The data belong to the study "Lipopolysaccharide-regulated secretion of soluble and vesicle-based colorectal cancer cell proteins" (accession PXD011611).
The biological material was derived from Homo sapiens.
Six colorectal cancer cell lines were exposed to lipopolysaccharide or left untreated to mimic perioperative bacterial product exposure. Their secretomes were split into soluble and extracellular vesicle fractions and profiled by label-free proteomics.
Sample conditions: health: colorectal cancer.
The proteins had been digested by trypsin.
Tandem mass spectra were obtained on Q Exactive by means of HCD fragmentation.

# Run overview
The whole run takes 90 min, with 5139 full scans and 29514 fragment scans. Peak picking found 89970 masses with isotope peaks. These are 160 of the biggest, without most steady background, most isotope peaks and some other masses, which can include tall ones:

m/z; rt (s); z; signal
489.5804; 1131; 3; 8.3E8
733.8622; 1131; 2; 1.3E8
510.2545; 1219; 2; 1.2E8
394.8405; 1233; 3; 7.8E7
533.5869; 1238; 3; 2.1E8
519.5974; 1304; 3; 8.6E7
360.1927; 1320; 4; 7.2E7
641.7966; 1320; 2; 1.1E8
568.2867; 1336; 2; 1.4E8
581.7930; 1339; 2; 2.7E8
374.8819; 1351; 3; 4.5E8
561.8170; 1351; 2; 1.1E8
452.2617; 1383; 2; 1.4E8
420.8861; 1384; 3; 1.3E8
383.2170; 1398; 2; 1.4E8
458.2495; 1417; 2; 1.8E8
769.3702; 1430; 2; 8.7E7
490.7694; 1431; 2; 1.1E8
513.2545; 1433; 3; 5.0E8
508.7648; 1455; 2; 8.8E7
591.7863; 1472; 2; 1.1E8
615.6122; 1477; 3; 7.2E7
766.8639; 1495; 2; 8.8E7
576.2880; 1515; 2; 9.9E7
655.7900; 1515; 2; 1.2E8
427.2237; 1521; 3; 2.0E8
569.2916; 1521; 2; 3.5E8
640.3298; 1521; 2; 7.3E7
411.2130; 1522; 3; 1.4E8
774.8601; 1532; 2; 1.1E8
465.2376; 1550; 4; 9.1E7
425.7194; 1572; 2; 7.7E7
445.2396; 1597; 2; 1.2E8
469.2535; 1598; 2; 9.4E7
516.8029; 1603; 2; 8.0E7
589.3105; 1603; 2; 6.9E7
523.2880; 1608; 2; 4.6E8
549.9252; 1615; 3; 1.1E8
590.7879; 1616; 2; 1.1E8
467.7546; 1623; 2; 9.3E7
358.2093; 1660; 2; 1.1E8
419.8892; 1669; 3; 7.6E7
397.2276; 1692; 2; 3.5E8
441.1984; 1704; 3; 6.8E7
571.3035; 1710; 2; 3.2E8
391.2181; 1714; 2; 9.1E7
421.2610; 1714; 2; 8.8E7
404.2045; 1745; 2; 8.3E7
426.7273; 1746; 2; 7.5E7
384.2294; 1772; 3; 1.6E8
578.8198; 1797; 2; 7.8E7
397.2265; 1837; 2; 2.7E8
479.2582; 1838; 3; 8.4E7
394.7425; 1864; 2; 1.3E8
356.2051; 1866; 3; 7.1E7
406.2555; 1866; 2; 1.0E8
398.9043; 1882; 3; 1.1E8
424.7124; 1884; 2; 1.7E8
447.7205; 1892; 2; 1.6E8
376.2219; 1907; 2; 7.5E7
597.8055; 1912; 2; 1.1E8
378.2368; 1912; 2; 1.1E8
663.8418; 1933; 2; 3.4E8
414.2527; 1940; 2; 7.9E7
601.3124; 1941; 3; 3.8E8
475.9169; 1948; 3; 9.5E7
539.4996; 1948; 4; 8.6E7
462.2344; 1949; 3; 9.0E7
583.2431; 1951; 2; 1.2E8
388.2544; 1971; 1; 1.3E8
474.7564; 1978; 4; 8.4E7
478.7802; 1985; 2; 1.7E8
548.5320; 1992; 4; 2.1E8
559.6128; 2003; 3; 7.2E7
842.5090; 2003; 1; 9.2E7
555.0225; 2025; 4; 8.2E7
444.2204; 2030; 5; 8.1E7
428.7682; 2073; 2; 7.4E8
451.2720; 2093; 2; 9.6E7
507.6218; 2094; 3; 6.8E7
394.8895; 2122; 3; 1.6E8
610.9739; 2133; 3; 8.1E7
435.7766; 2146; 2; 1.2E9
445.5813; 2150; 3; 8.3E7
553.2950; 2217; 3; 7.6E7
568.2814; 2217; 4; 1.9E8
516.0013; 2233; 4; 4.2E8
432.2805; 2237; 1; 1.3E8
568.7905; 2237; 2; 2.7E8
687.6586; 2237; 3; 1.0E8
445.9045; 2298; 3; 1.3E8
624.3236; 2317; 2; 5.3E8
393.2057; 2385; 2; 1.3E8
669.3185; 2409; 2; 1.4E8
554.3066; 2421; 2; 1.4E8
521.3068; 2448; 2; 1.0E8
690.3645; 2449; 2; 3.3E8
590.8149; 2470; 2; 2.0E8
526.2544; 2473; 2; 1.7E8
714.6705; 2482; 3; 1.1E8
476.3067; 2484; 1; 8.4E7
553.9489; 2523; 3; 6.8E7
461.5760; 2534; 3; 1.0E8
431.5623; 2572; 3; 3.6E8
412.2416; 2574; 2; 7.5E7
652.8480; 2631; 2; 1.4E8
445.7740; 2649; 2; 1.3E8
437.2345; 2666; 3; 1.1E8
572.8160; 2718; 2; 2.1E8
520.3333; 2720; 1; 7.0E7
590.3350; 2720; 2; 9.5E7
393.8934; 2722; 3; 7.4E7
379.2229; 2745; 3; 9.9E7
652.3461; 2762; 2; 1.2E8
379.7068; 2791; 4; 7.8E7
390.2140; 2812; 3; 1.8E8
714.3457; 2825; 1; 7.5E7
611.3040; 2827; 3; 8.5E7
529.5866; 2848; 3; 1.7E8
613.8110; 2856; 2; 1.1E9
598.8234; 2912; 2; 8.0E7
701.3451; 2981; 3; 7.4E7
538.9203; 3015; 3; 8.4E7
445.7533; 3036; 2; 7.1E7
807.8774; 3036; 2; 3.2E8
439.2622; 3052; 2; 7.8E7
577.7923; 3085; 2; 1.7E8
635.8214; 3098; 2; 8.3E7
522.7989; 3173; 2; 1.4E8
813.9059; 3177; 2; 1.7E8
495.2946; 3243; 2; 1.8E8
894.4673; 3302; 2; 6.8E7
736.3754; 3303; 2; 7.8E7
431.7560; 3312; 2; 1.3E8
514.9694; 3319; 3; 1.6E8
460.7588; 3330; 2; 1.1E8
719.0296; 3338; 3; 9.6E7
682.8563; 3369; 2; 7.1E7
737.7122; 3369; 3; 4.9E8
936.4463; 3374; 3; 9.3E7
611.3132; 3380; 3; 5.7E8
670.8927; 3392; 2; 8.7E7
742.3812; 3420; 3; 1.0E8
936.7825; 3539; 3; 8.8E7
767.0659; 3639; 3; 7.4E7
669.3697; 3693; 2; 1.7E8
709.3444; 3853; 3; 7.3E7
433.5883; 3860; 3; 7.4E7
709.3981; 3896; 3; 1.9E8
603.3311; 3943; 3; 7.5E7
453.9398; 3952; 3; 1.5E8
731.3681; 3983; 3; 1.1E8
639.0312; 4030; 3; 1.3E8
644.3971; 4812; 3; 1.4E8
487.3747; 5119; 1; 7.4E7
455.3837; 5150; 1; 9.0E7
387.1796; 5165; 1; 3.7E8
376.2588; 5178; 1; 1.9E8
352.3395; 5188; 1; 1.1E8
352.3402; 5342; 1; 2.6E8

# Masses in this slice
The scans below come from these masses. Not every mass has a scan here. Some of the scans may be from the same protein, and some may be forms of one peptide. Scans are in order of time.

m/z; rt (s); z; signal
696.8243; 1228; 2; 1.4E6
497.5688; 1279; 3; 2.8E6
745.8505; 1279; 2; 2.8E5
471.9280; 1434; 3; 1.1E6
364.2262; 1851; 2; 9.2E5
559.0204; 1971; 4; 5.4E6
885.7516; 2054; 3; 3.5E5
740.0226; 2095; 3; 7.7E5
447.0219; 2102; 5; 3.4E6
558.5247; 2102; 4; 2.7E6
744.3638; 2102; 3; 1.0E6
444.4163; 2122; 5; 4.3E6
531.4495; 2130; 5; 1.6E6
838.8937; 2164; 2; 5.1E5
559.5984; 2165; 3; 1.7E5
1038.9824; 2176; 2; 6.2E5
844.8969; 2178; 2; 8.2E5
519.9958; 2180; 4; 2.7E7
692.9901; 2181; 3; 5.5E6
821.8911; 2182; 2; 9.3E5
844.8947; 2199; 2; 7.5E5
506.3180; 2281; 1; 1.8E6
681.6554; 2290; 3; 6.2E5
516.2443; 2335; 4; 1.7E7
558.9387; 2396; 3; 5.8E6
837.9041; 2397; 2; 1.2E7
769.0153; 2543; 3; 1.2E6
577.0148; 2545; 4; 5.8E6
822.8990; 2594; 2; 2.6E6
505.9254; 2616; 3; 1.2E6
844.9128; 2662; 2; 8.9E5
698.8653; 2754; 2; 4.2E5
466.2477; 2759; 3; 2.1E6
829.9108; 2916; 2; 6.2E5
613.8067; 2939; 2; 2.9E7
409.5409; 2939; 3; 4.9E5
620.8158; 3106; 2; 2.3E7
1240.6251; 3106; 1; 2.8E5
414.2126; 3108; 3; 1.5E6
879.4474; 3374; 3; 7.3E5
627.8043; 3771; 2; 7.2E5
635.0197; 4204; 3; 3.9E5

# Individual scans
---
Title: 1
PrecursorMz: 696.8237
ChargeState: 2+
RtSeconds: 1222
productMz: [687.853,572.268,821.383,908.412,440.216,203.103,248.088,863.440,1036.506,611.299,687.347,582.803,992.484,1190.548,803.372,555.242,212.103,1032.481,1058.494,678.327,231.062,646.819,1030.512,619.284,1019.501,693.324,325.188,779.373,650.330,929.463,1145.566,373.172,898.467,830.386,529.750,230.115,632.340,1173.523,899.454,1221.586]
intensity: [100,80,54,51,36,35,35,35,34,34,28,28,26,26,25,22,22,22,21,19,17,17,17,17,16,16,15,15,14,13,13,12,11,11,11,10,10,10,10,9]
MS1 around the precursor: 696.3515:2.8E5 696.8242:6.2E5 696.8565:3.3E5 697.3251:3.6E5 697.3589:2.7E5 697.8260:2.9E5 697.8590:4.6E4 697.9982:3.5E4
Marked peaks: 203.103 [b2], 231.062 [y2-NH3], 248.088 [y2], 325.188 [PNL internal], 440.216 [PNLD internal], 555.242 [y5-NH3], 572.268 [y5], 693.324 [b6], 803.372 [b7-H2O], 821.383 [b7], 929.463 [y8], 1030.512 [y9], 1032.481 [b9], 1145.566 [b10], 1173.523 [y10-NH3], 1190.548 [y10]
Best candidate: TTC(cam)TKTQPNLDN (99%)
From: Cystatin-C (CST3, P01034)

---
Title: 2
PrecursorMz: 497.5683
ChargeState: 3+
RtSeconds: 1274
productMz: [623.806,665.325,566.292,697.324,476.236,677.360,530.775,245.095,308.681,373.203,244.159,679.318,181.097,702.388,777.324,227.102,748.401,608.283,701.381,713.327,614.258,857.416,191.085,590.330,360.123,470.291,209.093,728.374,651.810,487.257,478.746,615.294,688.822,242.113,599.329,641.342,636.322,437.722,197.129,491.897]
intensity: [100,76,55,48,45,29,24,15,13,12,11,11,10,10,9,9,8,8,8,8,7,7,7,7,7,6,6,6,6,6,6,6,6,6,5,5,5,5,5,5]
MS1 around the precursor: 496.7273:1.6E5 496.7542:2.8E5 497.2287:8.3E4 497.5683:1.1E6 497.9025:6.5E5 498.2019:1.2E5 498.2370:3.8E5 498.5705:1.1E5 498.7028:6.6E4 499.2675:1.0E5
Marked peaks: 181.097 [b2-CH4SO], 244.159 [y4²⁺], 245.095 [b2], 308.681 [y5²⁺], 360.123 [b3], 373.203 [y6²⁺], 437.722 [y7²⁺], 476.236 [precursor-CH4SO³⁺], 478.746 [y8-NH3²⁺], 487.257 [y8²⁺], 491.897 [precursor-NH3³⁺], 530.775 [y9²⁺], 566.292 [y10²⁺], 599.329 [y5-NH3], 615.294 [y11-NH3²⁺], 623.806 [y11²⁺], 665.325 [y12-CH4SO²⁺], 697.324 [y12²⁺], 728.374 [y6-NH3], 857.416 [y7-NH3]
Best candidate: PM(ox)DASVEEEGVRR (99%)
From: Cystatin-C (CST3, P01034)

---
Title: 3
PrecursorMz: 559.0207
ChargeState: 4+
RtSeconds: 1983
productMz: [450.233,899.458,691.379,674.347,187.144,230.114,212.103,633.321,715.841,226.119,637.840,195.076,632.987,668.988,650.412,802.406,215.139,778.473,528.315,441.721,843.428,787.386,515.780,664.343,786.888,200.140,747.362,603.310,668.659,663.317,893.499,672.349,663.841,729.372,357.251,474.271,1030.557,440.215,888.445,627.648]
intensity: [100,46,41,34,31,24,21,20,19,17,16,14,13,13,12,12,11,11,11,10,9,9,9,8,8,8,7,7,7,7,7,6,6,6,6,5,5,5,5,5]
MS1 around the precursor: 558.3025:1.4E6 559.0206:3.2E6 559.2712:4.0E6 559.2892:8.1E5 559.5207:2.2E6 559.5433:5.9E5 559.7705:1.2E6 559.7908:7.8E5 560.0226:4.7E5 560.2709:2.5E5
Marked peaks: 200.140 [y3-NH3²⁺], 212.103 [b2-H2O], 230.114 [b2], 515.780 [y8²⁺], 637.840 [y10²⁺], 650.412 [y5], 668.659 [y16³⁺], 668.988 [y16³⁺ iso1], 778.473 [y6], 893.499 [y7], 1030.557 [y8]
Best candidate: TQP(ox)NLDNC(cam)PFHDQPHLKR (35%)
From: Cystatin-C (CST3, P01034), if the peptide is right

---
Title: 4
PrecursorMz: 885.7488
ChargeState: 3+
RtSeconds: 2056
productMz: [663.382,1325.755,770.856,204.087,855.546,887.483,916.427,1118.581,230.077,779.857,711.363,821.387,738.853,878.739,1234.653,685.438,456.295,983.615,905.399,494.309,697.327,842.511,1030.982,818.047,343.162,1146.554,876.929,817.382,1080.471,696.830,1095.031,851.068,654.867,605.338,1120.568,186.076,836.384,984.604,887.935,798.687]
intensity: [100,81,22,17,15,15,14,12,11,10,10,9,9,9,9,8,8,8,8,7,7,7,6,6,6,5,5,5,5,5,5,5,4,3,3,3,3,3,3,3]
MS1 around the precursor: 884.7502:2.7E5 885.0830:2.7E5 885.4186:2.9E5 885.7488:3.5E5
Marked peaks: 494.309 [y4], 605.338 [y5-NH3], 696.830 [y11²⁺], 697.327 [y11²⁺ iso1], 817.382 [y20³⁺], 821.387 [b7], 851.068 [y21³⁺], 878.739 [precursor-H2O³⁺], 916.427 [y15²⁺], 1030.982 [y17²⁺], 1095.031 [y18²⁺], 1118.581 [y9]
Best candidate: TTC(cam)TKTQPNLDNC(cam)PFHDQPHLK at M+3 (90%)
From: Cystatin-C (CST3, P01034)

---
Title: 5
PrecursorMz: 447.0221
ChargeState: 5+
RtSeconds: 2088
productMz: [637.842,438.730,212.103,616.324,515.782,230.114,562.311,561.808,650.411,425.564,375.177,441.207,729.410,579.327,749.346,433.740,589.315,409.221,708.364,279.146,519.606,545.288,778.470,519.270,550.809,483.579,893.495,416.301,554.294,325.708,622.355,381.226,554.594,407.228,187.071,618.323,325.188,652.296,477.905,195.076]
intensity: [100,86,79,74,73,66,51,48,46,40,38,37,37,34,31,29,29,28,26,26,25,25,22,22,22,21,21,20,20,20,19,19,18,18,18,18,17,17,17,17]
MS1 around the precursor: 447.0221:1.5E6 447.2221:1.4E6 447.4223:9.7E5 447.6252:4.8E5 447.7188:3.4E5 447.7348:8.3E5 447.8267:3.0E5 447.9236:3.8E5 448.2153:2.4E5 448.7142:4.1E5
Marked peaks: 212.103 [b2-H2O], 230.114 [b2], 325.188 [PNL internal], 325.708 [y5²⁺], 381.226 [y6-NH3²⁺], 416.301 [y3], 425.564 [y10³⁺], 441.207 [b4], 483.579 [y11³⁺], 515.782 [y8²⁺], 554.294 [b5], 589.315 [y9²⁺], 637.842 [y10²⁺], 650.411 [y5], 652.296 [b6-NH3], 778.470 [y6], 893.495 [y7]
Best candidate: TQPNLDNC(pam)PFHDQPHLKR (85%)
From: Cystatin-C (CST3, P01034)

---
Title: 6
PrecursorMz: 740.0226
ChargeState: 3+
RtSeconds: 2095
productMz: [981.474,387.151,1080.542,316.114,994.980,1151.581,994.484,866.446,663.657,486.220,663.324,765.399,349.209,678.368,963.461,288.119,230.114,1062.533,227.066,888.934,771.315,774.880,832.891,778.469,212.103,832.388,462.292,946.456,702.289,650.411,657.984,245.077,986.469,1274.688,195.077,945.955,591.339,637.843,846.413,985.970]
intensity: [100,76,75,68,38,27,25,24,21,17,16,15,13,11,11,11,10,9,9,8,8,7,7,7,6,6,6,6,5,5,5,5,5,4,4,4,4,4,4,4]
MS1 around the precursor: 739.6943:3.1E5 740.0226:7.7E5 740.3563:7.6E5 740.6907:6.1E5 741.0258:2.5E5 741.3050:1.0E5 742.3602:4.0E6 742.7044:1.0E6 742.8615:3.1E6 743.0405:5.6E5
Relative to scan 5, the neutral mass is about 13.03 Da lighter. Shared peaks include scan 5's b2, y5, y6 and y10²⁺.
Marked peaks: 212.103 [b2-H2O], 230.114 [b2], 637.843 [y10²⁺], 650.411 [y5], 663.657 [y16³⁺], 774.880 [y12²⁺], 778.469 [y6], 832.388 [y13²⁺], 832.891 [y13²⁺ iso1], 888.934 [y14²⁺], 946.456 [y15²⁺], 985.970 [y16-H2O²⁺], 986.469 [y16-NH3²⁺], 994.980 [y16²⁺], 1274.688 [y10]
Best candidate: TQPN(deam)LDNC(cam)PFHDQPHLKR (50%); alternatively TQPNLDNC(cam)PFHDQPHLKR at M+1 (35%)
From: Cystatin-C (CST3, P01034)

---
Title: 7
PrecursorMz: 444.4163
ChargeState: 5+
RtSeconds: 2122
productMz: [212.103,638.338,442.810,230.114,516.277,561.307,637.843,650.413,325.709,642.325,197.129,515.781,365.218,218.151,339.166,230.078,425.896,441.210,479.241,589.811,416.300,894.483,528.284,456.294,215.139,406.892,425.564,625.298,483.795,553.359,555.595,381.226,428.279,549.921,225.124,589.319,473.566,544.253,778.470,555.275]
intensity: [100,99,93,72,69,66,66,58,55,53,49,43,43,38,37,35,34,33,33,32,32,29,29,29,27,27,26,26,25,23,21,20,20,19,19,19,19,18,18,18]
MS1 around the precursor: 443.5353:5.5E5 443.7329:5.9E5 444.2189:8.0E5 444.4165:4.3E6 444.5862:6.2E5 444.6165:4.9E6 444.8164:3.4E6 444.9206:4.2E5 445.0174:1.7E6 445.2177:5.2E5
Against scan 5, the neutral mass is about 13.03 Da lighter. Recurring here: scan 5's b2, b4, y3, y5 and y5²⁺. Moved by the same mass, divided by the ion's charge: that scan's y11³⁺ to 479.241.
Marked peaks: 212.103 [b2-H2O], 230.078 [DN internal], 230.114 [b2], 325.709 [y5²⁺], 416.300 [y3], 425.896 [y10³⁺], 441.210 [b4], 479.241 [y11³⁺], 516.277 [y8²⁺], 553.359 [y4], 555.595 [y13³⁺], 589.811 [y9²⁺], 638.338 [y10²⁺], 650.413 [y5], 894.483 [y7]
Best candidate: TQPNLDNC(cam)PFHDQ(deam)PHLKR (50%); alternatively TQPNLDNC(cam)PFHDQPHLKR at M+1 (20%); alternatively TQPNLDN(deam)C(cam)PFHDQPHLKR (15%); alternatively TQPN(deam)LDNC(cam)PFHDQPHLKR (5%)
From: Cystatin-C (CST3, P01034)

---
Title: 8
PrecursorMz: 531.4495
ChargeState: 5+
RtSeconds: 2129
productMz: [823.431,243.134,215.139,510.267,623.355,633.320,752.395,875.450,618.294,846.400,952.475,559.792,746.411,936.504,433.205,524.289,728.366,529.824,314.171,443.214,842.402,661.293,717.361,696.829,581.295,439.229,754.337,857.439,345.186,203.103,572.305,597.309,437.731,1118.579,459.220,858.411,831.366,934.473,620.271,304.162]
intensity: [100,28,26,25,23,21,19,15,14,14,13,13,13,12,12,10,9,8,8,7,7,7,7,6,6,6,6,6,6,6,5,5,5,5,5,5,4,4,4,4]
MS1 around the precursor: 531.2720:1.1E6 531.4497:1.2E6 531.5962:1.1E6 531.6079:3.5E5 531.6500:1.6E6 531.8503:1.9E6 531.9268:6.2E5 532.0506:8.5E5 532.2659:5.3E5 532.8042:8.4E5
Marked peaks: 203.103 [b2], 437.731 [y7²⁺], 559.792 [y9²⁺], 696.829 [y11²⁺], 754.337 [y12²⁺], 1118.579 [y9]
Best candidate: TTC(cam)TKTQPNLDNC(cam)PFHDQPHLK at M+1 (20%); alternatively TTC(cam)TKTQ(deam)PNLDNC(cam)PFHDQPHLK (20%); alternatively TTC(cam)TKTQPN(deam)LDNC(cam)PFHDQPHLK (15%)
From: Cystatin-C (CST3, P01034), if the peptide is right

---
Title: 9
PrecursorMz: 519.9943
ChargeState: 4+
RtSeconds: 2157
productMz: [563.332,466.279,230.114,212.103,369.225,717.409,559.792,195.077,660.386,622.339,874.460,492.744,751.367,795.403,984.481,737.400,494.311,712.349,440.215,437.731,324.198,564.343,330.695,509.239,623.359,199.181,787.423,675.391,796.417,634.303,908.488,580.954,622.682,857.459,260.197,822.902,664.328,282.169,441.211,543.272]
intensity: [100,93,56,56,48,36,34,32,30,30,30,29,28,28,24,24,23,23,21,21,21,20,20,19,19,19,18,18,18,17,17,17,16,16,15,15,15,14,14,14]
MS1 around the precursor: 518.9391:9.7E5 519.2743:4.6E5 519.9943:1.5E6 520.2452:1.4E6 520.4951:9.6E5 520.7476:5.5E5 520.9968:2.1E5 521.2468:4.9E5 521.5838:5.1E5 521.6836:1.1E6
Marked peaks: 212.103 [b2-H2O], 230.114 [b2], 260.197 [y2], 437.731 [y7²⁺], 494.311 [y4], 559.792 [y9²⁺], 737.400 [y6], 874.460 [y7]
Best candidate: TQP(ox)NLDNC(cam)PFHDQPHLK (25%); alternatively TQPNLDNC(cam)P(ox)FHDQPHLK (5%)
From: Cystatin-C (CST3, P01034), if the peptide is right

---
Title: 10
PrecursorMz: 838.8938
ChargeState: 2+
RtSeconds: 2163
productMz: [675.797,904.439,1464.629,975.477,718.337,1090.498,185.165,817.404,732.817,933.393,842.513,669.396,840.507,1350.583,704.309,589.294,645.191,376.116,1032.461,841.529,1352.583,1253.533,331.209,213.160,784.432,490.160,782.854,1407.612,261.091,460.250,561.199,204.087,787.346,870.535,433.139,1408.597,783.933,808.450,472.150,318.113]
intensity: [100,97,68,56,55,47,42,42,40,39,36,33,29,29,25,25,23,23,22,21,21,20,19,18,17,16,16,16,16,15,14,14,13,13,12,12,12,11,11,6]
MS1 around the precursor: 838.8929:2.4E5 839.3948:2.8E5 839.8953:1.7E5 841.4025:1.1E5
Marked peaks: 185.165 [a2], 213.160 [b2], 261.091 [PM(diox) internal], 318.113 [GPM(diox) internal], 331.209 [y3], 376.116 [PM(diox)D internal], 433.139 [GPM(diox)D internal], 460.250 [y4], 589.294 [y5], 675.797 [y12²⁺], 704.309 [y13²⁺], 718.337 [y6], 732.817 [y14²⁺], 817.404 [y7], 904.439 [y8], 975.477 [y9], 1090.498 [y10], 1253.533 [y11], 1350.583 [y12], 1407.612 [y13], 1464.629 [y14]
Best candidate: LVGGPM(diox)DASVEEEGVR (90%)
From: Cystatin-C (CST3, P01034)

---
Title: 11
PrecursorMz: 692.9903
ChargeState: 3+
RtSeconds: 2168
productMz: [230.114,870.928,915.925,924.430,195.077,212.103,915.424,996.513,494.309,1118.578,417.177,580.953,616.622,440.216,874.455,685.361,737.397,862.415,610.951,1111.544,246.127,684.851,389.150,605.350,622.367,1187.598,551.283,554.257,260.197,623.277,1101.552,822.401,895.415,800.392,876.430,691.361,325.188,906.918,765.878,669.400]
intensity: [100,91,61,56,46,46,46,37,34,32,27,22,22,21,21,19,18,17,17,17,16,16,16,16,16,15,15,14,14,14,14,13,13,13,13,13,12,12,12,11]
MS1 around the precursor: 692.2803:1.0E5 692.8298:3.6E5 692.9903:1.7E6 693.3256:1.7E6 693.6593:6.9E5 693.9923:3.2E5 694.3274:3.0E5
Marked peaks: 212.103 [b2-H2O], 230.114 [b2], 260.197 [y2], 494.309 [y4], 551.283 [y9-NH3²⁺], 616.622 [y15³⁺], 622.367 [y5], 737.397 [y6], 874.455 [y7], 915.424 [y15-H2O²⁺], 915.925 [y15-NH3²⁺], 924.430 [y15²⁺], 1101.552 [y9-NH3], 1118.578 [y9]
Best candidate: TQP(ox)NLDNC(cam)PFHDQPHLK (35%)
From: Cystatin-C (CST3, P01034), if the peptide is right

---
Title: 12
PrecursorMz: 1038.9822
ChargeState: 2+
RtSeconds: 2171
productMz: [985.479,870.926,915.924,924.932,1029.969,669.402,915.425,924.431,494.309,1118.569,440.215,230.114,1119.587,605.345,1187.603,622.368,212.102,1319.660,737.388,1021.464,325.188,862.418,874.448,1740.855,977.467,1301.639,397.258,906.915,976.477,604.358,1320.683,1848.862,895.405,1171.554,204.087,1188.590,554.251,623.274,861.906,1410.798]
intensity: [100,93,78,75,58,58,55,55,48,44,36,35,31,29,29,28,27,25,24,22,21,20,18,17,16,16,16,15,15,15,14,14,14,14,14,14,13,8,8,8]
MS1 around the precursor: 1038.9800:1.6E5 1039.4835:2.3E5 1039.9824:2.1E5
Marked peaks: 212.102 [b2-H2O], 230.114 [b2], 397.258 [y3], 494.309 [y4], 605.345 [y5-NH3], 622.368 [y5], 737.388 [y6], 874.448 [y7], 915.425 [y15-H2O²⁺], 915.924 [y15-NH3²⁺], 924.431 [y15²⁺], 924.932 [y15²⁺ iso1], 1029.969 [precursor-H2O²⁺], 1118.569 [y9]
Best candidate: TQP(ox)NLDNC(cam)PFHDQPHLK (35%)
From: Cystatin-C (CST3, P01034), if the peptide is right

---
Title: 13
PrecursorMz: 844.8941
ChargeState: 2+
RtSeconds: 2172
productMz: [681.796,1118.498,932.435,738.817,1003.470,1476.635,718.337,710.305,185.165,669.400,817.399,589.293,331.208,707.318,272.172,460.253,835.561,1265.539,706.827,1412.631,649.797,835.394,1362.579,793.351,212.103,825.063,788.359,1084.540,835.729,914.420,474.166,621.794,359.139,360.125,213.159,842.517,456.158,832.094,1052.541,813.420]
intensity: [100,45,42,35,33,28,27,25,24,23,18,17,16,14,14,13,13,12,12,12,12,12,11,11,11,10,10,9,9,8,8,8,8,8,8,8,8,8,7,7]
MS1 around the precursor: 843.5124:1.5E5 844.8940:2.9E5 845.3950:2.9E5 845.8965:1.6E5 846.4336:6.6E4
Compared with scan 10, this peptide measures about 12.00 Da heavier. Shared peaks include that scan's b2, y3, y4, y5, y6 and y7. Moved by the same mass, divided by the ion's charge: scan 10's y11 to 1265.539, y12 to 1362.579, y12²⁺ to 681.796, y13²⁺ to 710.305, y14 to 1476.635.
Marked peaks: 185.165 [a2], 212.103 [GGP internal], 213.159 [b2], 331.208 [y3], 359.139 [GGPM(ox) internal], 360.125 [PM(ox)D internal], 460.253 [y4], 589.293 [y5], 649.797 [y12-CH4SO²⁺], 681.796 [y12²⁺], 710.305 [y13²⁺], 718.337 [y6], 738.817 [y14²⁺], 788.359 [y15²⁺], 817.399 [y7], 914.420 [y8-H2O], 932.435 [y8], 1003.470 [y9], 1118.498 [y10], 1265.539 [y11], 1362.579 [y12], 1412.631 [y14-CH4SO], 1476.635 [y14]
Best candidate: LVGGPM(ox)DAS(fo)VEEEGVR (90%)
From: Cystatin-C (CST3, P01034)

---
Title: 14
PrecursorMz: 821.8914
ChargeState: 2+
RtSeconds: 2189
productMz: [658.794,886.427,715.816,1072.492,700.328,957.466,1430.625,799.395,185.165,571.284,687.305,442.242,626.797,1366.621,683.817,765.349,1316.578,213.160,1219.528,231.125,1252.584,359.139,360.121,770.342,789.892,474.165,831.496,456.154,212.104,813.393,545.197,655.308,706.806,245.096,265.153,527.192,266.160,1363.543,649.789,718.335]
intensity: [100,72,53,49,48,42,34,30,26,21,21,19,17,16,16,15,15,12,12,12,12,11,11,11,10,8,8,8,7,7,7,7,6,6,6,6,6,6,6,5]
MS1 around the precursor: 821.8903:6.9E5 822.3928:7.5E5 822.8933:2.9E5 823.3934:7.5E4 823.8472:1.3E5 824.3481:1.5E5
Compared with scan 13, the neutral mass is about 46.01 Da lighter. The peaks in common include that scan's b2. Shifted by that mass, divided by the ion's charge: that scan's y8 to 886.427, y9 to 957.466, y11 to 1219.528, y12 to 1316.578, y12²⁺ to 658.794.
Marked peaks: 185.165 [a2], 212.104 [GGP internal], 213.160 [b2], 245.096 [PM(ox) internal], 359.139 [GGPM(ox) internal], 360.121 [PM(ox)D internal], 442.242 [y4], 626.797 [y12-CH4SO²⁺], 649.789 [y12-H2O²⁺], 655.308 [y13-CH4SO²⁺], 658.794 [y12²⁺], 683.817 [y14-CH4SO²⁺], 687.305 [y13²⁺], 700.328 [y6], 706.806 [y14-H2O²⁺], 715.816 [y14²⁺], 765.349 [y15²⁺], 789.892 [precursor-CH4SO²⁺], 799.395 [y7], 886.427 [y8], 957.466 [y9], 1072.492 [b11], 1219.528 [y11], 1252.584 [y12-CH4SO], 1316.578 [y12], 1366.621 [y14-CH4SO], 1430.625 [y14]
Best candidate: LVGGPM(ox)DASVEEE(-h2o)GVR (75%); alternatively LVGGPM(ox)DASVEE(-h2o)EGVR (5%)
From: Cystatin-C (CST3, P01034)

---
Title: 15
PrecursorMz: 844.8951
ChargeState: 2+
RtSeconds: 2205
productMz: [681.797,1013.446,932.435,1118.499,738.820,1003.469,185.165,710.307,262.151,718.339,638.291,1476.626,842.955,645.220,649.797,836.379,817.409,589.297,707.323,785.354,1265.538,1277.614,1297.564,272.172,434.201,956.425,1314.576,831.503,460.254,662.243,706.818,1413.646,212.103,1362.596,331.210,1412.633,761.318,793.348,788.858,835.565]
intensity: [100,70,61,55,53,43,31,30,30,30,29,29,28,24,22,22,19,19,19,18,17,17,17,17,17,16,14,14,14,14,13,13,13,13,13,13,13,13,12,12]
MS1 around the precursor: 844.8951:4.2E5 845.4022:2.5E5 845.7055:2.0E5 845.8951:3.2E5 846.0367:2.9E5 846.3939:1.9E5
Same precursor as scan 13. Recurring here: scan 13's y9, y10, y11, y12, y12²⁺, y13²⁺, y14 and y14²⁺.
Marked peaks: 185.165 [a2], 212.103 [GGP internal], 331.210 [y3], 460.254 [y4], 589.297 [y5], 649.797 [y12-CH4SO²⁺], 681.797 [y12²⁺], 706.818 [y14-CH4SO²⁺], 707.323 [y14-CH4SO²⁺ iso1], 710.307 [y13²⁺], 718.339 [y6], 738.820 [y14²⁺], 817.409 [y7], 836.379 [precursor-NH3²⁺], 932.435 [y8], 1003.469 [y9], 1118.499 [y10], 1265.538 [y11], 1362.596 [y12], 1412.633 [y14-CH4SO], 1413.646 [y14-CH4SO iso1], 1476.626 [y14]
Best candidate: LVGGPM(ox)DAS(fo)VEEEGVR (90%)
From: Cystatin-C (CST3, P01034)

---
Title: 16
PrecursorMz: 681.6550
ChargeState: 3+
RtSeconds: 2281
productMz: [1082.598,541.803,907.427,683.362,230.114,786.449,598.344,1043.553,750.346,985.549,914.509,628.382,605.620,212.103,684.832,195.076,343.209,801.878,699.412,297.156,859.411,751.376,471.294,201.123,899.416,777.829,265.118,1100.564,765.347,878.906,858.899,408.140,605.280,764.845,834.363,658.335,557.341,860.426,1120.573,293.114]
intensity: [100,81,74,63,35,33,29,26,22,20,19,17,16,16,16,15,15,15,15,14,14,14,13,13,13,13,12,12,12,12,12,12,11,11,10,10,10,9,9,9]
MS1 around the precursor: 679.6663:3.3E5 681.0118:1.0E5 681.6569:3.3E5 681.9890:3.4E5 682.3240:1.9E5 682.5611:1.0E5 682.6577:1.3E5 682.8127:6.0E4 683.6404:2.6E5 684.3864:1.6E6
Marked peaks: 212.103 [b2-H2O], 230.114 [b2], 765.347 [b7-H2O], 801.878 [y13²⁺], 858.899 [y14²⁺], 907.427 [y15²⁺], 1100.564 [y9]
Best candidate: TQPNLDNC(cam)PFHD(-h2o)QPHLK (30%)
From: Cystatin-C (CST3, P01034), if the peptide is right

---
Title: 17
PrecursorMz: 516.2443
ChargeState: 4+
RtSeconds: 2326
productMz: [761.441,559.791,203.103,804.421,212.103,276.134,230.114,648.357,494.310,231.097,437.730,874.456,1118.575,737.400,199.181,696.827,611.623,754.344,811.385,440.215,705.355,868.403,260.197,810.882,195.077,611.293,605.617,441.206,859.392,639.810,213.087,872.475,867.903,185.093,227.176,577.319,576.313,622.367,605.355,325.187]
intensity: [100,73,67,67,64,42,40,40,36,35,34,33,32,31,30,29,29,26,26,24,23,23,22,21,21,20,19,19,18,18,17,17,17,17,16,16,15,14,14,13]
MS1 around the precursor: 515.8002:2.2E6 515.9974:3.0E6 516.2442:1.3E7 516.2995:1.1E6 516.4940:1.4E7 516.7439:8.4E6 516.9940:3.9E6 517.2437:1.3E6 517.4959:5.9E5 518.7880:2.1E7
Marked peaks: 212.103 [b2-H2O], 213.087 [b2-NH3], 230.114 [b2], 260.197 [y2], 325.187 [PNL internal], 437.730 [y7²⁺], 440.215 [PNLD internal], 441.206 [b4], 494.310 [y4], 559.791 [y9²⁺], 611.293 [y15³⁺], 611.623 [y15³⁺ iso1], 622.367 [y5], 639.810 [y10²⁺], 696.827 [y11²⁺], 737.400 [y6], 754.344 [y12²⁺], 810.882 [y13²⁺], 811.385 [y13²⁺ iso1], 859.392 [y14-NH3²⁺], 867.903 [y14²⁺], 868.403 [y14²⁺ iso1], 874.456 [y7], 1118.575 [y9]
Best candidate: TQPNLDNC(cam)PFHDQPHLK at M+1 (80%); alternatively TQPN(deam)LDNC(cam)PFHDQPHLK (10%)
From: Cystatin-C (CST3, P01034)

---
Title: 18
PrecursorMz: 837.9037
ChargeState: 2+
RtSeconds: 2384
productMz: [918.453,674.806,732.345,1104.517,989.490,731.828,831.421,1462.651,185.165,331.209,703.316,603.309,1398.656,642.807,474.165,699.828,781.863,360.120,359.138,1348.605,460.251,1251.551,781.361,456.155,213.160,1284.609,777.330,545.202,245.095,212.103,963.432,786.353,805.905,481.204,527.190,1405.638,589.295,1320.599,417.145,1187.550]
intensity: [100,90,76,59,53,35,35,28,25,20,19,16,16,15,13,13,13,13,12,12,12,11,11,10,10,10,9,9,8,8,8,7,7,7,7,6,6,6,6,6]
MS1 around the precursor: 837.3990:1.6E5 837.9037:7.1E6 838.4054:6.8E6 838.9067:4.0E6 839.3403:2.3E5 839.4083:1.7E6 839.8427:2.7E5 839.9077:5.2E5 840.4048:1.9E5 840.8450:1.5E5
Relative to scan 13, this peptide measures about 13.98 Da lighter. Shared peaks include scan 13's b2, y3 and y4. Shifted by that mass: that scan's y8 to 918.453, y9 to 989.490, y10 to 1104.517, y11 to 1251.551, y12 to 1348.605.
Marked peaks: 185.165 [a2], 212.103 [GGP internal], 213.160 [b2], 245.095 [PM(ox) internal], 331.209 [y3], 359.138 [GGPM(ox) internal], 360.120 [PM(ox)D internal], 417.145 [GPM(ox)D internal], 460.251 [y4], 603.309 [y5], 642.807 [y12-CH4SO²⁺], 674.806 [y12²⁺], 699.828 [y14-CH4SO²⁺], 703.316 [y13²⁺], 731.828 [y14²⁺], 732.345 [y6], 781.361 [y15²⁺], 781.863 [y15²⁺ iso1], 805.905 [precursor-CH4SO²⁺], 831.421 [y7], 918.453 [y8], 989.490 [y9], 1104.517 [y10], 1187.550 [y11-CH4SO], 1251.551 [y11], 1284.609 [y12-CH4SO], 1348.605 [y12], 1398.656 [y14-CH4SO], 1405.638 [y13], 1462.651 [y14]
Best candidate: LVGGPM(ox)DASVEE(me)EGVR (55%); alternatively LVGGPM(ox)DASVE(me)EEGVR (35%)
From: Cystatin-C (CST3, P01034)

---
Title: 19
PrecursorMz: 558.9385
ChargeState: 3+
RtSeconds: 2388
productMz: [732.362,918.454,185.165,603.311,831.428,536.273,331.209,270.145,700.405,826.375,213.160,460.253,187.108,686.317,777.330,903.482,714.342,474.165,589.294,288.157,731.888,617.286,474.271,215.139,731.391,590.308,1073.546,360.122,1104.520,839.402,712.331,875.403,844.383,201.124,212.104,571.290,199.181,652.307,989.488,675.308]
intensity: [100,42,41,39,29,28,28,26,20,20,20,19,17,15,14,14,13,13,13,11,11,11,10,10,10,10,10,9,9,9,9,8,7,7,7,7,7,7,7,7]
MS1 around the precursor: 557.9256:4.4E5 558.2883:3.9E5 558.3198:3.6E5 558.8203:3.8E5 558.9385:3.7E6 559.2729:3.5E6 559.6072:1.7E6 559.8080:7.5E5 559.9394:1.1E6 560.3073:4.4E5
Marked peaks: 185.165 [a2], 187.108 [SV internal], 212.104 [GGP internal], 213.160 [b2], 331.209 [y3], 360.122 [PM(ox)D internal], 460.253 [y4], 571.290 [b6], 603.311 [y5], 686.317 [b7], 714.342 [y6-H2O], 732.362 [y6], 826.375 [b9-H2O], 831.428 [y7], 844.383 [b9], 918.454 [y8], 989.488 [y9], 1104.520 [y10]
Best candidate: LVGGPM(ox)DASVEE(me)EGVR (50%); alternatively LVGGPM(ox)DASVE(me)EEGVR (30%); alternatively LVGGPM(ox)DASVEEE(me)GVR (10%)
From: Cystatin-C (CST3, P01034)

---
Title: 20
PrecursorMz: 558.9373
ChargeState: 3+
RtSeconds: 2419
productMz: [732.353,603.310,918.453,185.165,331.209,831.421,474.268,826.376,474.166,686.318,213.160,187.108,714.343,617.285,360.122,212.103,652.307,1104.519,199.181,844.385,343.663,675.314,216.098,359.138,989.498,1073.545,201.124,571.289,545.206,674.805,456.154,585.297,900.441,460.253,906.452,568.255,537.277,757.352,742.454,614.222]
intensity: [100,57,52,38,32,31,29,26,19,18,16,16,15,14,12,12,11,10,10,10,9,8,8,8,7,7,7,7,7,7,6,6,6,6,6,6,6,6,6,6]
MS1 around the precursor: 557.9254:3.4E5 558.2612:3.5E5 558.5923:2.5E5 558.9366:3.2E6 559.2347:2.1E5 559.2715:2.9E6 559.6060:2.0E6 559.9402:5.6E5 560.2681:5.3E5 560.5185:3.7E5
Against scan 13, this peptide measures about 13.98 Da lighter. Recurring here: that scan's b2 and y3. Moved by the same mass, divided by the ion's charge: scan 13's y8 to 918.453, y9 to 989.498, y10 to 1104.519, y12²⁺ to 674.805.
Marked peaks: 185.165 [a2], 187.108 [SV internal], 212.103 [GGP internal], 213.160 [b2], 331.209 [y3], 359.138 [GGPM(ox) internal], 360.122 [PM(ox)D internal], 474.268 [y4], 571.289 [b6], 585.297 [y5-H2O], 603.310 [y5], 674.805 [y12²⁺], 686.318 [b7], 714.343 [y6-H2O], 732.353 [y6], 757.352 [b8], 826.376 [b9-H2O], 831.421 [y7], 844.385 [b9], 900.441 [y8-H2O], 918.453 [y8], 989.498 [y9], 1104.519 [y10]
Best candidate: LVGGPM(ox)DASVEEE(me)GVR (65%); alternatively LVGGPM(ox)DASVEE(me)EGVR (20%)
From: Cystatin-C (CST3, P01034)

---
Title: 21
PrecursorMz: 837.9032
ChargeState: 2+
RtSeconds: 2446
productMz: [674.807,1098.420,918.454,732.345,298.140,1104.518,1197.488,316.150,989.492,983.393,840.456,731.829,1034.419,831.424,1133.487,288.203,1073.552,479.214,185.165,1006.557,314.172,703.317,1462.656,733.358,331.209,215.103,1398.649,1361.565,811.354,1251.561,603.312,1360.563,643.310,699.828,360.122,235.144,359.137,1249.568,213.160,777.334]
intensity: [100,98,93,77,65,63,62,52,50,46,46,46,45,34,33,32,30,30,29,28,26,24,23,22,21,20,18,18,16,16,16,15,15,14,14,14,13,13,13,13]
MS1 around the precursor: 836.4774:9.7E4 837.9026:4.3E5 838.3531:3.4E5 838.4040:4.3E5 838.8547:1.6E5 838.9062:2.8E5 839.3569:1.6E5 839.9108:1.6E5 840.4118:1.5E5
Marked peaks: 185.165 [a2], 213.160 [b2], 298.140 [SVE-H2O internal], 316.150 [SVE internal], 331.209 [y3], 359.137 [GGPM(ox) internal], 360.122 [PM(ox)D internal], 603.312 [y5], 674.807 [y12²⁺], 699.828 [y14-CH4SO²⁺], 703.317 [y13²⁺], 731.829 [y14²⁺], 831.424 [y7], 918.454 [y8], 989.492 [y9], 1104.518 [y10], 1251.561 [y11], 1398.649 [y14-CH4SO], 1462.656 [y14]
Best candidate: LVGGPM(ox)DASVEE(me)EGVR (45%); alternatively LVGGPM(ox)DASVEEE(me)GVR (40%)
From: Cystatin-C (CST3, P01034)

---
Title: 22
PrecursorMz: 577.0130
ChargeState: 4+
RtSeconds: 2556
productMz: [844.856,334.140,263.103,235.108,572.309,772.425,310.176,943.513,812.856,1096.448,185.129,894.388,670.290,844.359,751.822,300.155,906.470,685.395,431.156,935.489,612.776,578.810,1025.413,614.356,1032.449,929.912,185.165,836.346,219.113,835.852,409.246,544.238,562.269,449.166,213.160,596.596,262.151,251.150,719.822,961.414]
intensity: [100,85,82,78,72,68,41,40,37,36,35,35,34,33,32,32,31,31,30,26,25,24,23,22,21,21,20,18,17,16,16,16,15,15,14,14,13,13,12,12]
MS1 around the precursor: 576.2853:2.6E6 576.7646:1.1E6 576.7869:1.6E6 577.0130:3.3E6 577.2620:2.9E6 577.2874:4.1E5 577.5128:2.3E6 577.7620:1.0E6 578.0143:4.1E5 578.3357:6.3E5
Marked peaks: 185.129 [b2], 262.151 [y2], 300.155 [b3], 334.140 [DFA internal], 562.269 [y4], 596.596 [y15³⁺], 612.776 [y10²⁺], 670.290 [y11²⁺], 719.822 [y12-CH4SO²⁺], 751.822 [y12²⁺], 812.856 [y14-CH4SO²⁺], 835.852 [y14-H2O²⁺], 836.346 [y14-NH3²⁺], 844.856 [y14²⁺], 894.388 [y15²⁺], 929.912 [y16²⁺], 961.414 [y8-CH4SO], 1025.413 [y8], 1032.449 [y9-CH4SO], 1096.448 [y9]
Best candidate: ALDFAVGEYN(deam)KASNDM(ox)YHSR (98%)
From: Cystatin-C (CST3, P01034)

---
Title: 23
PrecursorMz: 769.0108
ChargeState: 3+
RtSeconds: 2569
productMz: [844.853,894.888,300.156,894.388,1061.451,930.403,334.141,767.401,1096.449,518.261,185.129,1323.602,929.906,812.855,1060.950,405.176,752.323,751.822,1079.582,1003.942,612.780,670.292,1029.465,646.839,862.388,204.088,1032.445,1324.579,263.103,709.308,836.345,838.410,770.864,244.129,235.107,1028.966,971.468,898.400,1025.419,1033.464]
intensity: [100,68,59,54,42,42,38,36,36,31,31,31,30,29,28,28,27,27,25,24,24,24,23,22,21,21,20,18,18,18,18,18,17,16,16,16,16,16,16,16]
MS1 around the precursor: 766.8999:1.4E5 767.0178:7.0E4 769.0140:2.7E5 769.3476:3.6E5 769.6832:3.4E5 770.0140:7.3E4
The same neutral mass as scan 22, at another charge and at about the same time. Shared peaks include that scan's y8, y9, y10²⁺, y11²⁺, y12²⁺, y14²⁺, y15²⁺ and y16²⁺.
Marked peaks: 185.129 [b2], 235.107 [DF-CO internal], 244.129 [N(deam)K internal], 263.103 [DF internal], 300.156 [b3], 334.141 [DFA internal], 518.261 [b5], 612.780 [y10²⁺], 670.292 [y11²⁺], 709.308 [y5], 751.822 [y12²⁺], 752.323 [y12²⁺ iso1], 812.855 [y14-CH4SO²⁺], 836.345 [y14-NH3²⁺], 844.853 [y14²⁺], 862.388 [y15-CH4SO²⁺], 894.388 [y15²⁺], 894.888 [y15²⁺ iso1], 929.906 [y16²⁺], 930.403 [y16²⁺ iso1], 1025.419 [y8], 1032.445 [y9-CH4SO], 1060.950 [y18²⁺], 1061.451 [y18²⁺ iso1], 1096.449 [y9]
Best candidate: ALDFAVGEYN(deam)KASNDM(ox)YHSR (95%)
From: Cystatin-C (CST3, P01034)

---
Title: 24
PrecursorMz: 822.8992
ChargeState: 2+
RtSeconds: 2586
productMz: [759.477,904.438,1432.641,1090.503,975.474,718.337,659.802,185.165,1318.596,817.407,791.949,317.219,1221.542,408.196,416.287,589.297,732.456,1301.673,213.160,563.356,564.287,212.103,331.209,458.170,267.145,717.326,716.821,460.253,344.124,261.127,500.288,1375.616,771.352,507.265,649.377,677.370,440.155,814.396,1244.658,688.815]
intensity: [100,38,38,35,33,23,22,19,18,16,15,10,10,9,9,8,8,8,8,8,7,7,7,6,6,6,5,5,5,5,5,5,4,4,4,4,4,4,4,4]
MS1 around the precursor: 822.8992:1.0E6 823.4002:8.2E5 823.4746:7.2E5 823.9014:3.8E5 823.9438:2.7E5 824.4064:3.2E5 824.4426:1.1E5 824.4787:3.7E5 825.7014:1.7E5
Relative to scan 10, the neutral mass is about 31.99 Da lighter. Recurring here: scan 10's y3, y4, y5, y6, y7, y8, y9 and y10. Moved by the same mass, divided by the ion's charge: scan 10's y11 to 1221.542, y12 to 1318.596, y12²⁺ to 659.802, y13 to 1375.616, y14 to 1432.641.
Marked peaks: 185.165 [a2], 212.103 [GGP internal], 213.160 [b2], 331.209 [y3], 460.253 [y4], 589.297 [y5], 659.802 [y12²⁺], 716.821 [y14²⁺], 717.326 [y14²⁺ iso1], 718.337 [y6], 817.407 [y7], 904.438 [y8], 975.474 [y9], 1090.503 [y10], 1221.542 [y11], 1318.596 [y12], 1375.616 [y13], 1432.641 [y14]
Best candidate: LVGGPMDASVEEEGVR (99%)
From: Cystatin-C (CST3, P01034)

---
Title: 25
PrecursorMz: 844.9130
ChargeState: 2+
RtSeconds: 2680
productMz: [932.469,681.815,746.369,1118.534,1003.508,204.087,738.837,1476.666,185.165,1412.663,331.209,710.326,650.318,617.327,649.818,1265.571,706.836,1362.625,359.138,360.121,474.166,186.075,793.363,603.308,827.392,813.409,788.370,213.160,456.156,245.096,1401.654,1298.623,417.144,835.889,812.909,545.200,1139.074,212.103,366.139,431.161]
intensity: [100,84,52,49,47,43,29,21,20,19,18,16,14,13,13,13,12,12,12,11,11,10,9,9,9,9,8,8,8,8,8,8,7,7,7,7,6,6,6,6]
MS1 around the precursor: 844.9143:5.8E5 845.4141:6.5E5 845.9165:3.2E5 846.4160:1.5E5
The same precursor as scan 15, but 8 min later. A modification may sit on another residue here, which would move the fragments between the two sites. Shared peaks include scan 15's y3, y12 and y14²⁺.
Marked peaks: 185.165 [a2], 212.103 [GGP internal], 213.160 [b2], 245.096 [PM(ox) internal], 331.209 [y3], 359.138 [GGPM(ox) internal], 360.121 [PM(ox)D internal], 417.144 [GPM(ox)D internal], 431.161 [PM(ox)DA internal], 617.327 [y5], 649.818 [y12-CH4SO²⁺], 650.318 [y12-CH4SO²⁺ iso1], 681.815 [y12²⁺], 706.836 [y14-CH4SO²⁺], 710.326 [y13²⁺], 738.837 [y14²⁺], 746.369 [y6], 788.370 [y15²⁺], 812.909 [precursor-CH4SO²⁺], 813.409 [precursor-CH4SO²⁺ iso1], 932.469 [y8], 1003.508 [y9], 1118.534 [y10], 1265.571 [y11], 1298.623 [y12-CH4SO], 1362.625 [y12], 1412.663 [y14-CH4SO], 1476.666 [y14]
Best candidate: LVGGPM(ox)DASVEE(me)E(me)GVR (55%); alternatively LVGGPM(ox)DASVE(me)E(me)EGVR (15%); alternatively LVGGPM(ox)DASVE(me)EE(me)GVR (15%)
From: Cystatin-C (CST3, P01034)

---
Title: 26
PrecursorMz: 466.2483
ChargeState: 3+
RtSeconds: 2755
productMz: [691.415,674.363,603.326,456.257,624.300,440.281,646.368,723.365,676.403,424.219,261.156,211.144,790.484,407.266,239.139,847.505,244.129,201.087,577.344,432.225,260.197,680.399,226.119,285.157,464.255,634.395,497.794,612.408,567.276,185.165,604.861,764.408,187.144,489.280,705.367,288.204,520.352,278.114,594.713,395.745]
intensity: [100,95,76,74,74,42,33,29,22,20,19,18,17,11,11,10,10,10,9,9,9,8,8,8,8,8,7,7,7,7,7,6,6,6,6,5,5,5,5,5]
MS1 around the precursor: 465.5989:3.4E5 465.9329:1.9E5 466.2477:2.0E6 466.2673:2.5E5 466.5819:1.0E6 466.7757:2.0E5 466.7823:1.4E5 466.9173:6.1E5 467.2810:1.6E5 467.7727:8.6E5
Marked peaks: 201.087 [GE(me) internal], 244.129 [y2-NH3], 261.156 [y2], 278.114 [YN internal], 424.219 [y3], 456.257 [b4], 567.276 [y4], 603.326 [b5], 624.300 [y5], 646.368 [a6], 674.363 [b6], 723.365 [y6]
Best candidate: RALDFAVGE(me)YNK (90%)
From: Cystatin-C (CST3, P01034)

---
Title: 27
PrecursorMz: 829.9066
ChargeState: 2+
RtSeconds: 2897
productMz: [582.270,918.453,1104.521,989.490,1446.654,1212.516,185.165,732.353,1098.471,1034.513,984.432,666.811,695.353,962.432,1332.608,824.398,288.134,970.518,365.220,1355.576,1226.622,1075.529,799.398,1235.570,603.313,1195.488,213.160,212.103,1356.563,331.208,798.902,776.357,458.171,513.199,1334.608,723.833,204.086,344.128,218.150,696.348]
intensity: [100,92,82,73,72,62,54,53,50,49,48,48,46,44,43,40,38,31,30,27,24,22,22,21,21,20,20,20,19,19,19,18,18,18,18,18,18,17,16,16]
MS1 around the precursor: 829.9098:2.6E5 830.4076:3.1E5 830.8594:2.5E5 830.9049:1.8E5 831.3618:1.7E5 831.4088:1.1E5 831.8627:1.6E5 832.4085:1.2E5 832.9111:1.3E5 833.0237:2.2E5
Marked peaks: 185.165 [a2], 212.103 [GGP internal], 213.160 [b2], 331.208 [y3], 344.128 [PMD internal], 603.313 [y5], 666.811 [y12²⁺], 723.833 [y14²⁺], 732.353 [y6], 918.453 [y8], 989.490 [y9], 1104.521 [y10], 1235.570 [y11], 1332.608 [y12], 1446.654 [y14]
Best candidate: LVGGPMDASVEE(me)EGVR (45%); alternatively LVGGPMDASVEEE(me)GVR (40%)
From: Cystatin-C (CST3, P01034)

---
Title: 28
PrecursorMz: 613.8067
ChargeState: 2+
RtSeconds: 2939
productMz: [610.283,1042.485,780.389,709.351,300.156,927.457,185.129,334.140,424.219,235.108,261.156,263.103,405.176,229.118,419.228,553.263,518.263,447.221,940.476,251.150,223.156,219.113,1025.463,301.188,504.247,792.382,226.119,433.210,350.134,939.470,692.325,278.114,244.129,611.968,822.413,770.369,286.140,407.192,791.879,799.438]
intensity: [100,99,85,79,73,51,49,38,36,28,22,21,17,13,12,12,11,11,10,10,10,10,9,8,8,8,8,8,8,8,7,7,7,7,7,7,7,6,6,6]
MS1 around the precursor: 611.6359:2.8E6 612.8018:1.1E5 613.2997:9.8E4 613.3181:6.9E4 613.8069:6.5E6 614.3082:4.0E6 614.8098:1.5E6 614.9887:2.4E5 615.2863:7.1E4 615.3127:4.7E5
Compared with scan 23, the neutral mass is about 1078.41 Da lighter. Recurring here: scan 23's b2, b3 and b5.
Marked peaks: 185.129 [b2], 219.113 [FA internal], 229.118 [LD internal], 235.108 [DF-CO internal], 244.129 [y2-NH3], 261.156 [y2], 263.103 [DF internal], 278.114 [YN internal], 286.140 [VGE internal], 300.156 [b3], 334.140 [DFA internal], 350.134 [GEY internal], 407.192 [y3-NH3], 419.228 [a4], 424.219 [y3], 433.210 [DFAV internal], 447.221 [b4], 518.263 [b5], 553.263 [y4], 610.283 [y5], 692.325 [y6-NH3], 709.351 [y6], 780.389 [y7], 927.457 [y8], 1025.463 [y9-NH3], 1042.485 [y9]
Best candidate: ALDFAVGEYNK (99%)
From: Cystatin-C (CST3, P01034)

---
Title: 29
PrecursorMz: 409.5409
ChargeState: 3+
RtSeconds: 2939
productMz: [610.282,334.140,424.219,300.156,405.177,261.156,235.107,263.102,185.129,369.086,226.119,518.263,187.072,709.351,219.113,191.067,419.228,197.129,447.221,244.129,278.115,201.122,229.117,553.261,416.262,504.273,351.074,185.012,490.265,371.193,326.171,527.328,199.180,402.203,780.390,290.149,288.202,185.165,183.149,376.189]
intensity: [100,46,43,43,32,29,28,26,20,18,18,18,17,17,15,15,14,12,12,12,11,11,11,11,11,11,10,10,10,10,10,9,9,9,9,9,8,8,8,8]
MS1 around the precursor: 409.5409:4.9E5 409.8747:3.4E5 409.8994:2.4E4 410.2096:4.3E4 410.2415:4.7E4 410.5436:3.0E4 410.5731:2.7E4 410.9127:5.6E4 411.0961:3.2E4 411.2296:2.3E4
The same neutral mass as scan 28, at another charge and at about the same time. Shared peaks include scan 28's b4, b5, y2, y3, y4, y5, y6 and y7.
Marked peaks: 185.129 [b2], 187.072 [GE internal], 201.122 [LD-CO internal], 219.113 [FA internal], 229.117 [LD internal], 235.107 [DF-CO internal], 244.129 [y2-NH3], 261.156 [y2], 263.102 [DF internal], 278.115 [YN internal], 300.156 [b3], 334.140 [DFA internal], 376.189 [LDF internal], 419.228 [a4], 424.219 [y3], 447.221 [b4], 490.265 [a5], 518.263 [b5], 553.261 [y4], 610.282 [y5], 709.351 [y6], 780.390 [y7]
Best candidate: ALDFAVGEYNK (99%)
From: Cystatin-C (CST3, P01034)

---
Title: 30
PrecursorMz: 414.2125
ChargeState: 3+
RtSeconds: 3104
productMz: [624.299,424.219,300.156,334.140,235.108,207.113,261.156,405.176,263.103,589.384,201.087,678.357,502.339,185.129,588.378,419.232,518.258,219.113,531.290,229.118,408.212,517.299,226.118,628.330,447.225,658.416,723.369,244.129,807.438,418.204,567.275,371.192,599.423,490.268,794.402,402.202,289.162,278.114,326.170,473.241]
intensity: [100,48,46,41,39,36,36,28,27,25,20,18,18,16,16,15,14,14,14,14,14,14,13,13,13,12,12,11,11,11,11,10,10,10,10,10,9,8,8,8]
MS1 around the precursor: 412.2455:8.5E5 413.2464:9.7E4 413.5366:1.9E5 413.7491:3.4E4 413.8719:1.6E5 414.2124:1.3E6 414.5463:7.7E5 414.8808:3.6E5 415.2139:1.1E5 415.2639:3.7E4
Relative to scan 29, the neutral mass is about 14.01 Da heavier. Recurring here: scan 29's b2, b3, b4, b5, y2 and y3. Moved by the same mass: scan 29's y4 to 567.275, y5 to 624.299, y6 to 723.369, y7 to 794.402.
Marked peaks: 185.129 [b2], 201.087 [GE(me) internal], 219.113 [FA internal], 229.118 [LD internal], 235.108 [DF-CO internal], 244.129 [y2-NH3], 261.156 [y2], 263.103 [DF internal], 278.114 [YN internal], 300.156 [b3], 334.140 [DFA internal], 371.192 [AVGE(me) internal], 408.212 [precursor-H2O³⁺], 419.232 [a4], 424.219 [y3], 447.225 [b4], 490.268 [a5], 518.258 [b5], 567.275 [y4], 624.299 [y5], 723.369 [y6], 794.402 [y7]
Best candidate: ALDFAVGE(me)YNK (90%)
From: Cystatin-C (CST3, P01034)

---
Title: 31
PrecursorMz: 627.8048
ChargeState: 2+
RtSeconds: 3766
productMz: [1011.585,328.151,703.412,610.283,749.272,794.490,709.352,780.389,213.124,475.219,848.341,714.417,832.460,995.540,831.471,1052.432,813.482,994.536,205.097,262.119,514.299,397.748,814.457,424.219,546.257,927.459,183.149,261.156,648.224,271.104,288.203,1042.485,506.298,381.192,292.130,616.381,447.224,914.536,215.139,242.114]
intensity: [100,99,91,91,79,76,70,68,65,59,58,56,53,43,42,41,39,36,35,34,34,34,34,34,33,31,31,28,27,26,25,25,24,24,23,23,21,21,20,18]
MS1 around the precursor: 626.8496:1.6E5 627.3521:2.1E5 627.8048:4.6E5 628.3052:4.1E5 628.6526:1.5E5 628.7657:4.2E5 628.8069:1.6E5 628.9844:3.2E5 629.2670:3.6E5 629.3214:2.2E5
Against scan 29, this peptide measures about 27.99 Da heavier. Recurring here: that scan's y2, y3, y5, y6 and y7. Moved by the same mass: scan 29's b2 to 213.124, b3 to 328.151, b4 to 475.219, b5 to 546.257.
Marked peaks: 213.124 [b2], 261.156 [y2], 328.151 [b3], 424.219 [y3], 447.224 [a4], 475.219 [b4], 546.257 [b5], 610.283 [y5], 709.352 [y6], 780.389 [y7], 927.459 [y8], 1042.485 [y9]
Best candidate: (fo)-ALDFAVGEYNK (90%)
From: Cystatin-C (CST3, P01034)

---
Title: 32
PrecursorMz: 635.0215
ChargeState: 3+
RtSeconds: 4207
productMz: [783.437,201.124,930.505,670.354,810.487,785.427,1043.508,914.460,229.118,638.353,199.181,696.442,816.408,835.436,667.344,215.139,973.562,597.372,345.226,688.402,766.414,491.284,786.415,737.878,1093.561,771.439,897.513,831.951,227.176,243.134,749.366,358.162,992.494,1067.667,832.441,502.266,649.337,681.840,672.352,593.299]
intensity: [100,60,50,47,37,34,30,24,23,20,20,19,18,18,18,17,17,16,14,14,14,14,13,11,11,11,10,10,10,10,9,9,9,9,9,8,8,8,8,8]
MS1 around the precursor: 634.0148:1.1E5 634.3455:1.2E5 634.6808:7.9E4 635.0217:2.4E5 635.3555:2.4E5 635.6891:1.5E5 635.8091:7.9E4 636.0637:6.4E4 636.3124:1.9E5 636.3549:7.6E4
Marked peaks: 201.124 [VE-CO internal], 215.139 [EL-CO internal], 229.118 [VE internal], 243.134 [EL internal], 345.226 [y3], 597.372 [b6], 670.354 [y6], 696.442 [b7], 766.414 [y7-NH3], 783.437 [y7], 810.487 [b8], 930.505 [y8], 1093.561 [y9]
Best candidate: KQIVAGVNYFLD(-h2o)VELGR (25%); alternatively KQIVAGVNYFLDVE(-h2o)LGR (15%)
From: Cystatin-C (CST3, P01034), if the peptide is right

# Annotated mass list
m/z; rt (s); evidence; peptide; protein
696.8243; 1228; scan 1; TTC(cam)TKTQPNLDN; CST3
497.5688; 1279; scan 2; PM(ox)DASVEEEGVRR; CST3
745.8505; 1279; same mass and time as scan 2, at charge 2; PM(ox)DASVEEEGVRR; CST3
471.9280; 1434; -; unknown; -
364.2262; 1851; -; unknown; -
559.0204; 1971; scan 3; TQP(ox)NLDNC(cam)PFHDQPHLKR (only a guess); CST3, if the peptide is right
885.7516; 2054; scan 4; TTC(cam)TKTQPNLDNC(cam)PFHDQPHLK at M+3; CST3
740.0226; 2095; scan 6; TQPN(deam)LDNC(cam)PFHDQPHLKR (uncertain); CST3
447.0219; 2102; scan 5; TQPNLDNC(pam)PFHDQPHLKR; CST3
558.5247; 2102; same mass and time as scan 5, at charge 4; TQPNLDNC(pam)PFHDQPHLKR; CST3
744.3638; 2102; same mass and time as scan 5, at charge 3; TQPNLDNC(pam)PFHDQPHLKR; CST3
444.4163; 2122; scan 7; TQPNLDNC(cam)PFHDQ(deam)PHLKR (modification uncertain); CST3
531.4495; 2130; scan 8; TTC(cam)TKTQPNLDNC(cam)PFHDQPHLK at M+1 (only a guess); CST3, if the peptide is right
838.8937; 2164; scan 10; LVGGPM(diox)DASVEEEGVR; CST3
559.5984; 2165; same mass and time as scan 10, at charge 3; LVGGPM(diox)DASVEEEGVR; CST3
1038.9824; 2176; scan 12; TQP(ox)NLDNC(cam)PFHDQPHLK (only a guess); CST3, if the peptide is right
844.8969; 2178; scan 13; LVGGPM(ox)DAS(fo)VEEEGVR; CST3
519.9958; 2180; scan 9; TQP(ox)NLDNC(cam)PFHDQPHLK (only a guess); CST3, if the peptide is right
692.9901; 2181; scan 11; TQP(ox)NLDNC(cam)PFHDQPHLK (only a guess); CST3, if the peptide is right
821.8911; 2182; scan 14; LVGGPM(ox)DASVEEE(-h2o)GVR (site uncertain); CST3
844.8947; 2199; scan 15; LVGGPM(ox)DAS(fo)VEEEGVR; CST3
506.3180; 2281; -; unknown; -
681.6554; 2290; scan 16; TQPNLDNC(cam)PFHD(-h2o)QPHLK (only a guess); CST3, if the peptide is right
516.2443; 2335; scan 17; TQPNLDNC(cam)PFHDQPHLK at M+1 (uncertain); CST3
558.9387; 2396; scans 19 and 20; LVGGPM(ox)DASVEEE(me)GVR (site uncertain); CST3
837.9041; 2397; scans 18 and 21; LVGGPM(ox)DASVEE(me)EGVR (site uncertain); CST3
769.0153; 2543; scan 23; ALDFAVGEYN(deam)KASNDM(ox)YHSR; CST3
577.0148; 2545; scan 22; ALDFAVGEYN(deam)KASNDM(ox)YHSR; CST3
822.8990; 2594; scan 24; LVGGPMDASVEEEGVR; CST3
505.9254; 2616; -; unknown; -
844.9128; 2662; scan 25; LVGGPM(ox)DASVEE(me)E(me)GVR (site uncertain); CST3
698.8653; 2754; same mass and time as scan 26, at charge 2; RALDFAVGE(me)YNK; CST3
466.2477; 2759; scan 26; RALDFAVGE(me)YNK; CST3
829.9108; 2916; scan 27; LVGGPMDASVEE(me)EGVR (site uncertain); CST3
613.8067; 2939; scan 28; ALDFAVGEYNK; CST3
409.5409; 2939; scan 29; ALDFAVGEYNK; CST3
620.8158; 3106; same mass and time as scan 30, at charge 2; ALDFAVGE(me)YNK; CST3
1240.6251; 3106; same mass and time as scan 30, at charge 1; ALDFAVGE(me)YNK; CST3
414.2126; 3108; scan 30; ALDFAVGE(me)YNK; CST3
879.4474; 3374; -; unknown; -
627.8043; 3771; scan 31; (fo)-ALDFAVGEYNK; CST3
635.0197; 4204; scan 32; KQIVAGVNYFLD(-h2o)VELGR (only a guess); CST3, if the peptide is right

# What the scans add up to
- Scans 1, 2, 4, 5, 6, 7, 10, 13, 14, 15, 17, 18, 19, 20, 21, 22, 23, 24, 25, 26, 27, 28, 29, 30 and 31: 9 peptides of Cystatin-C (CST3, P01034). These scans cover residues 35-71 and 97-119 of its 146 residues. Scans 3, 8, 9, 11, 12, 16 and 32 may belong here too.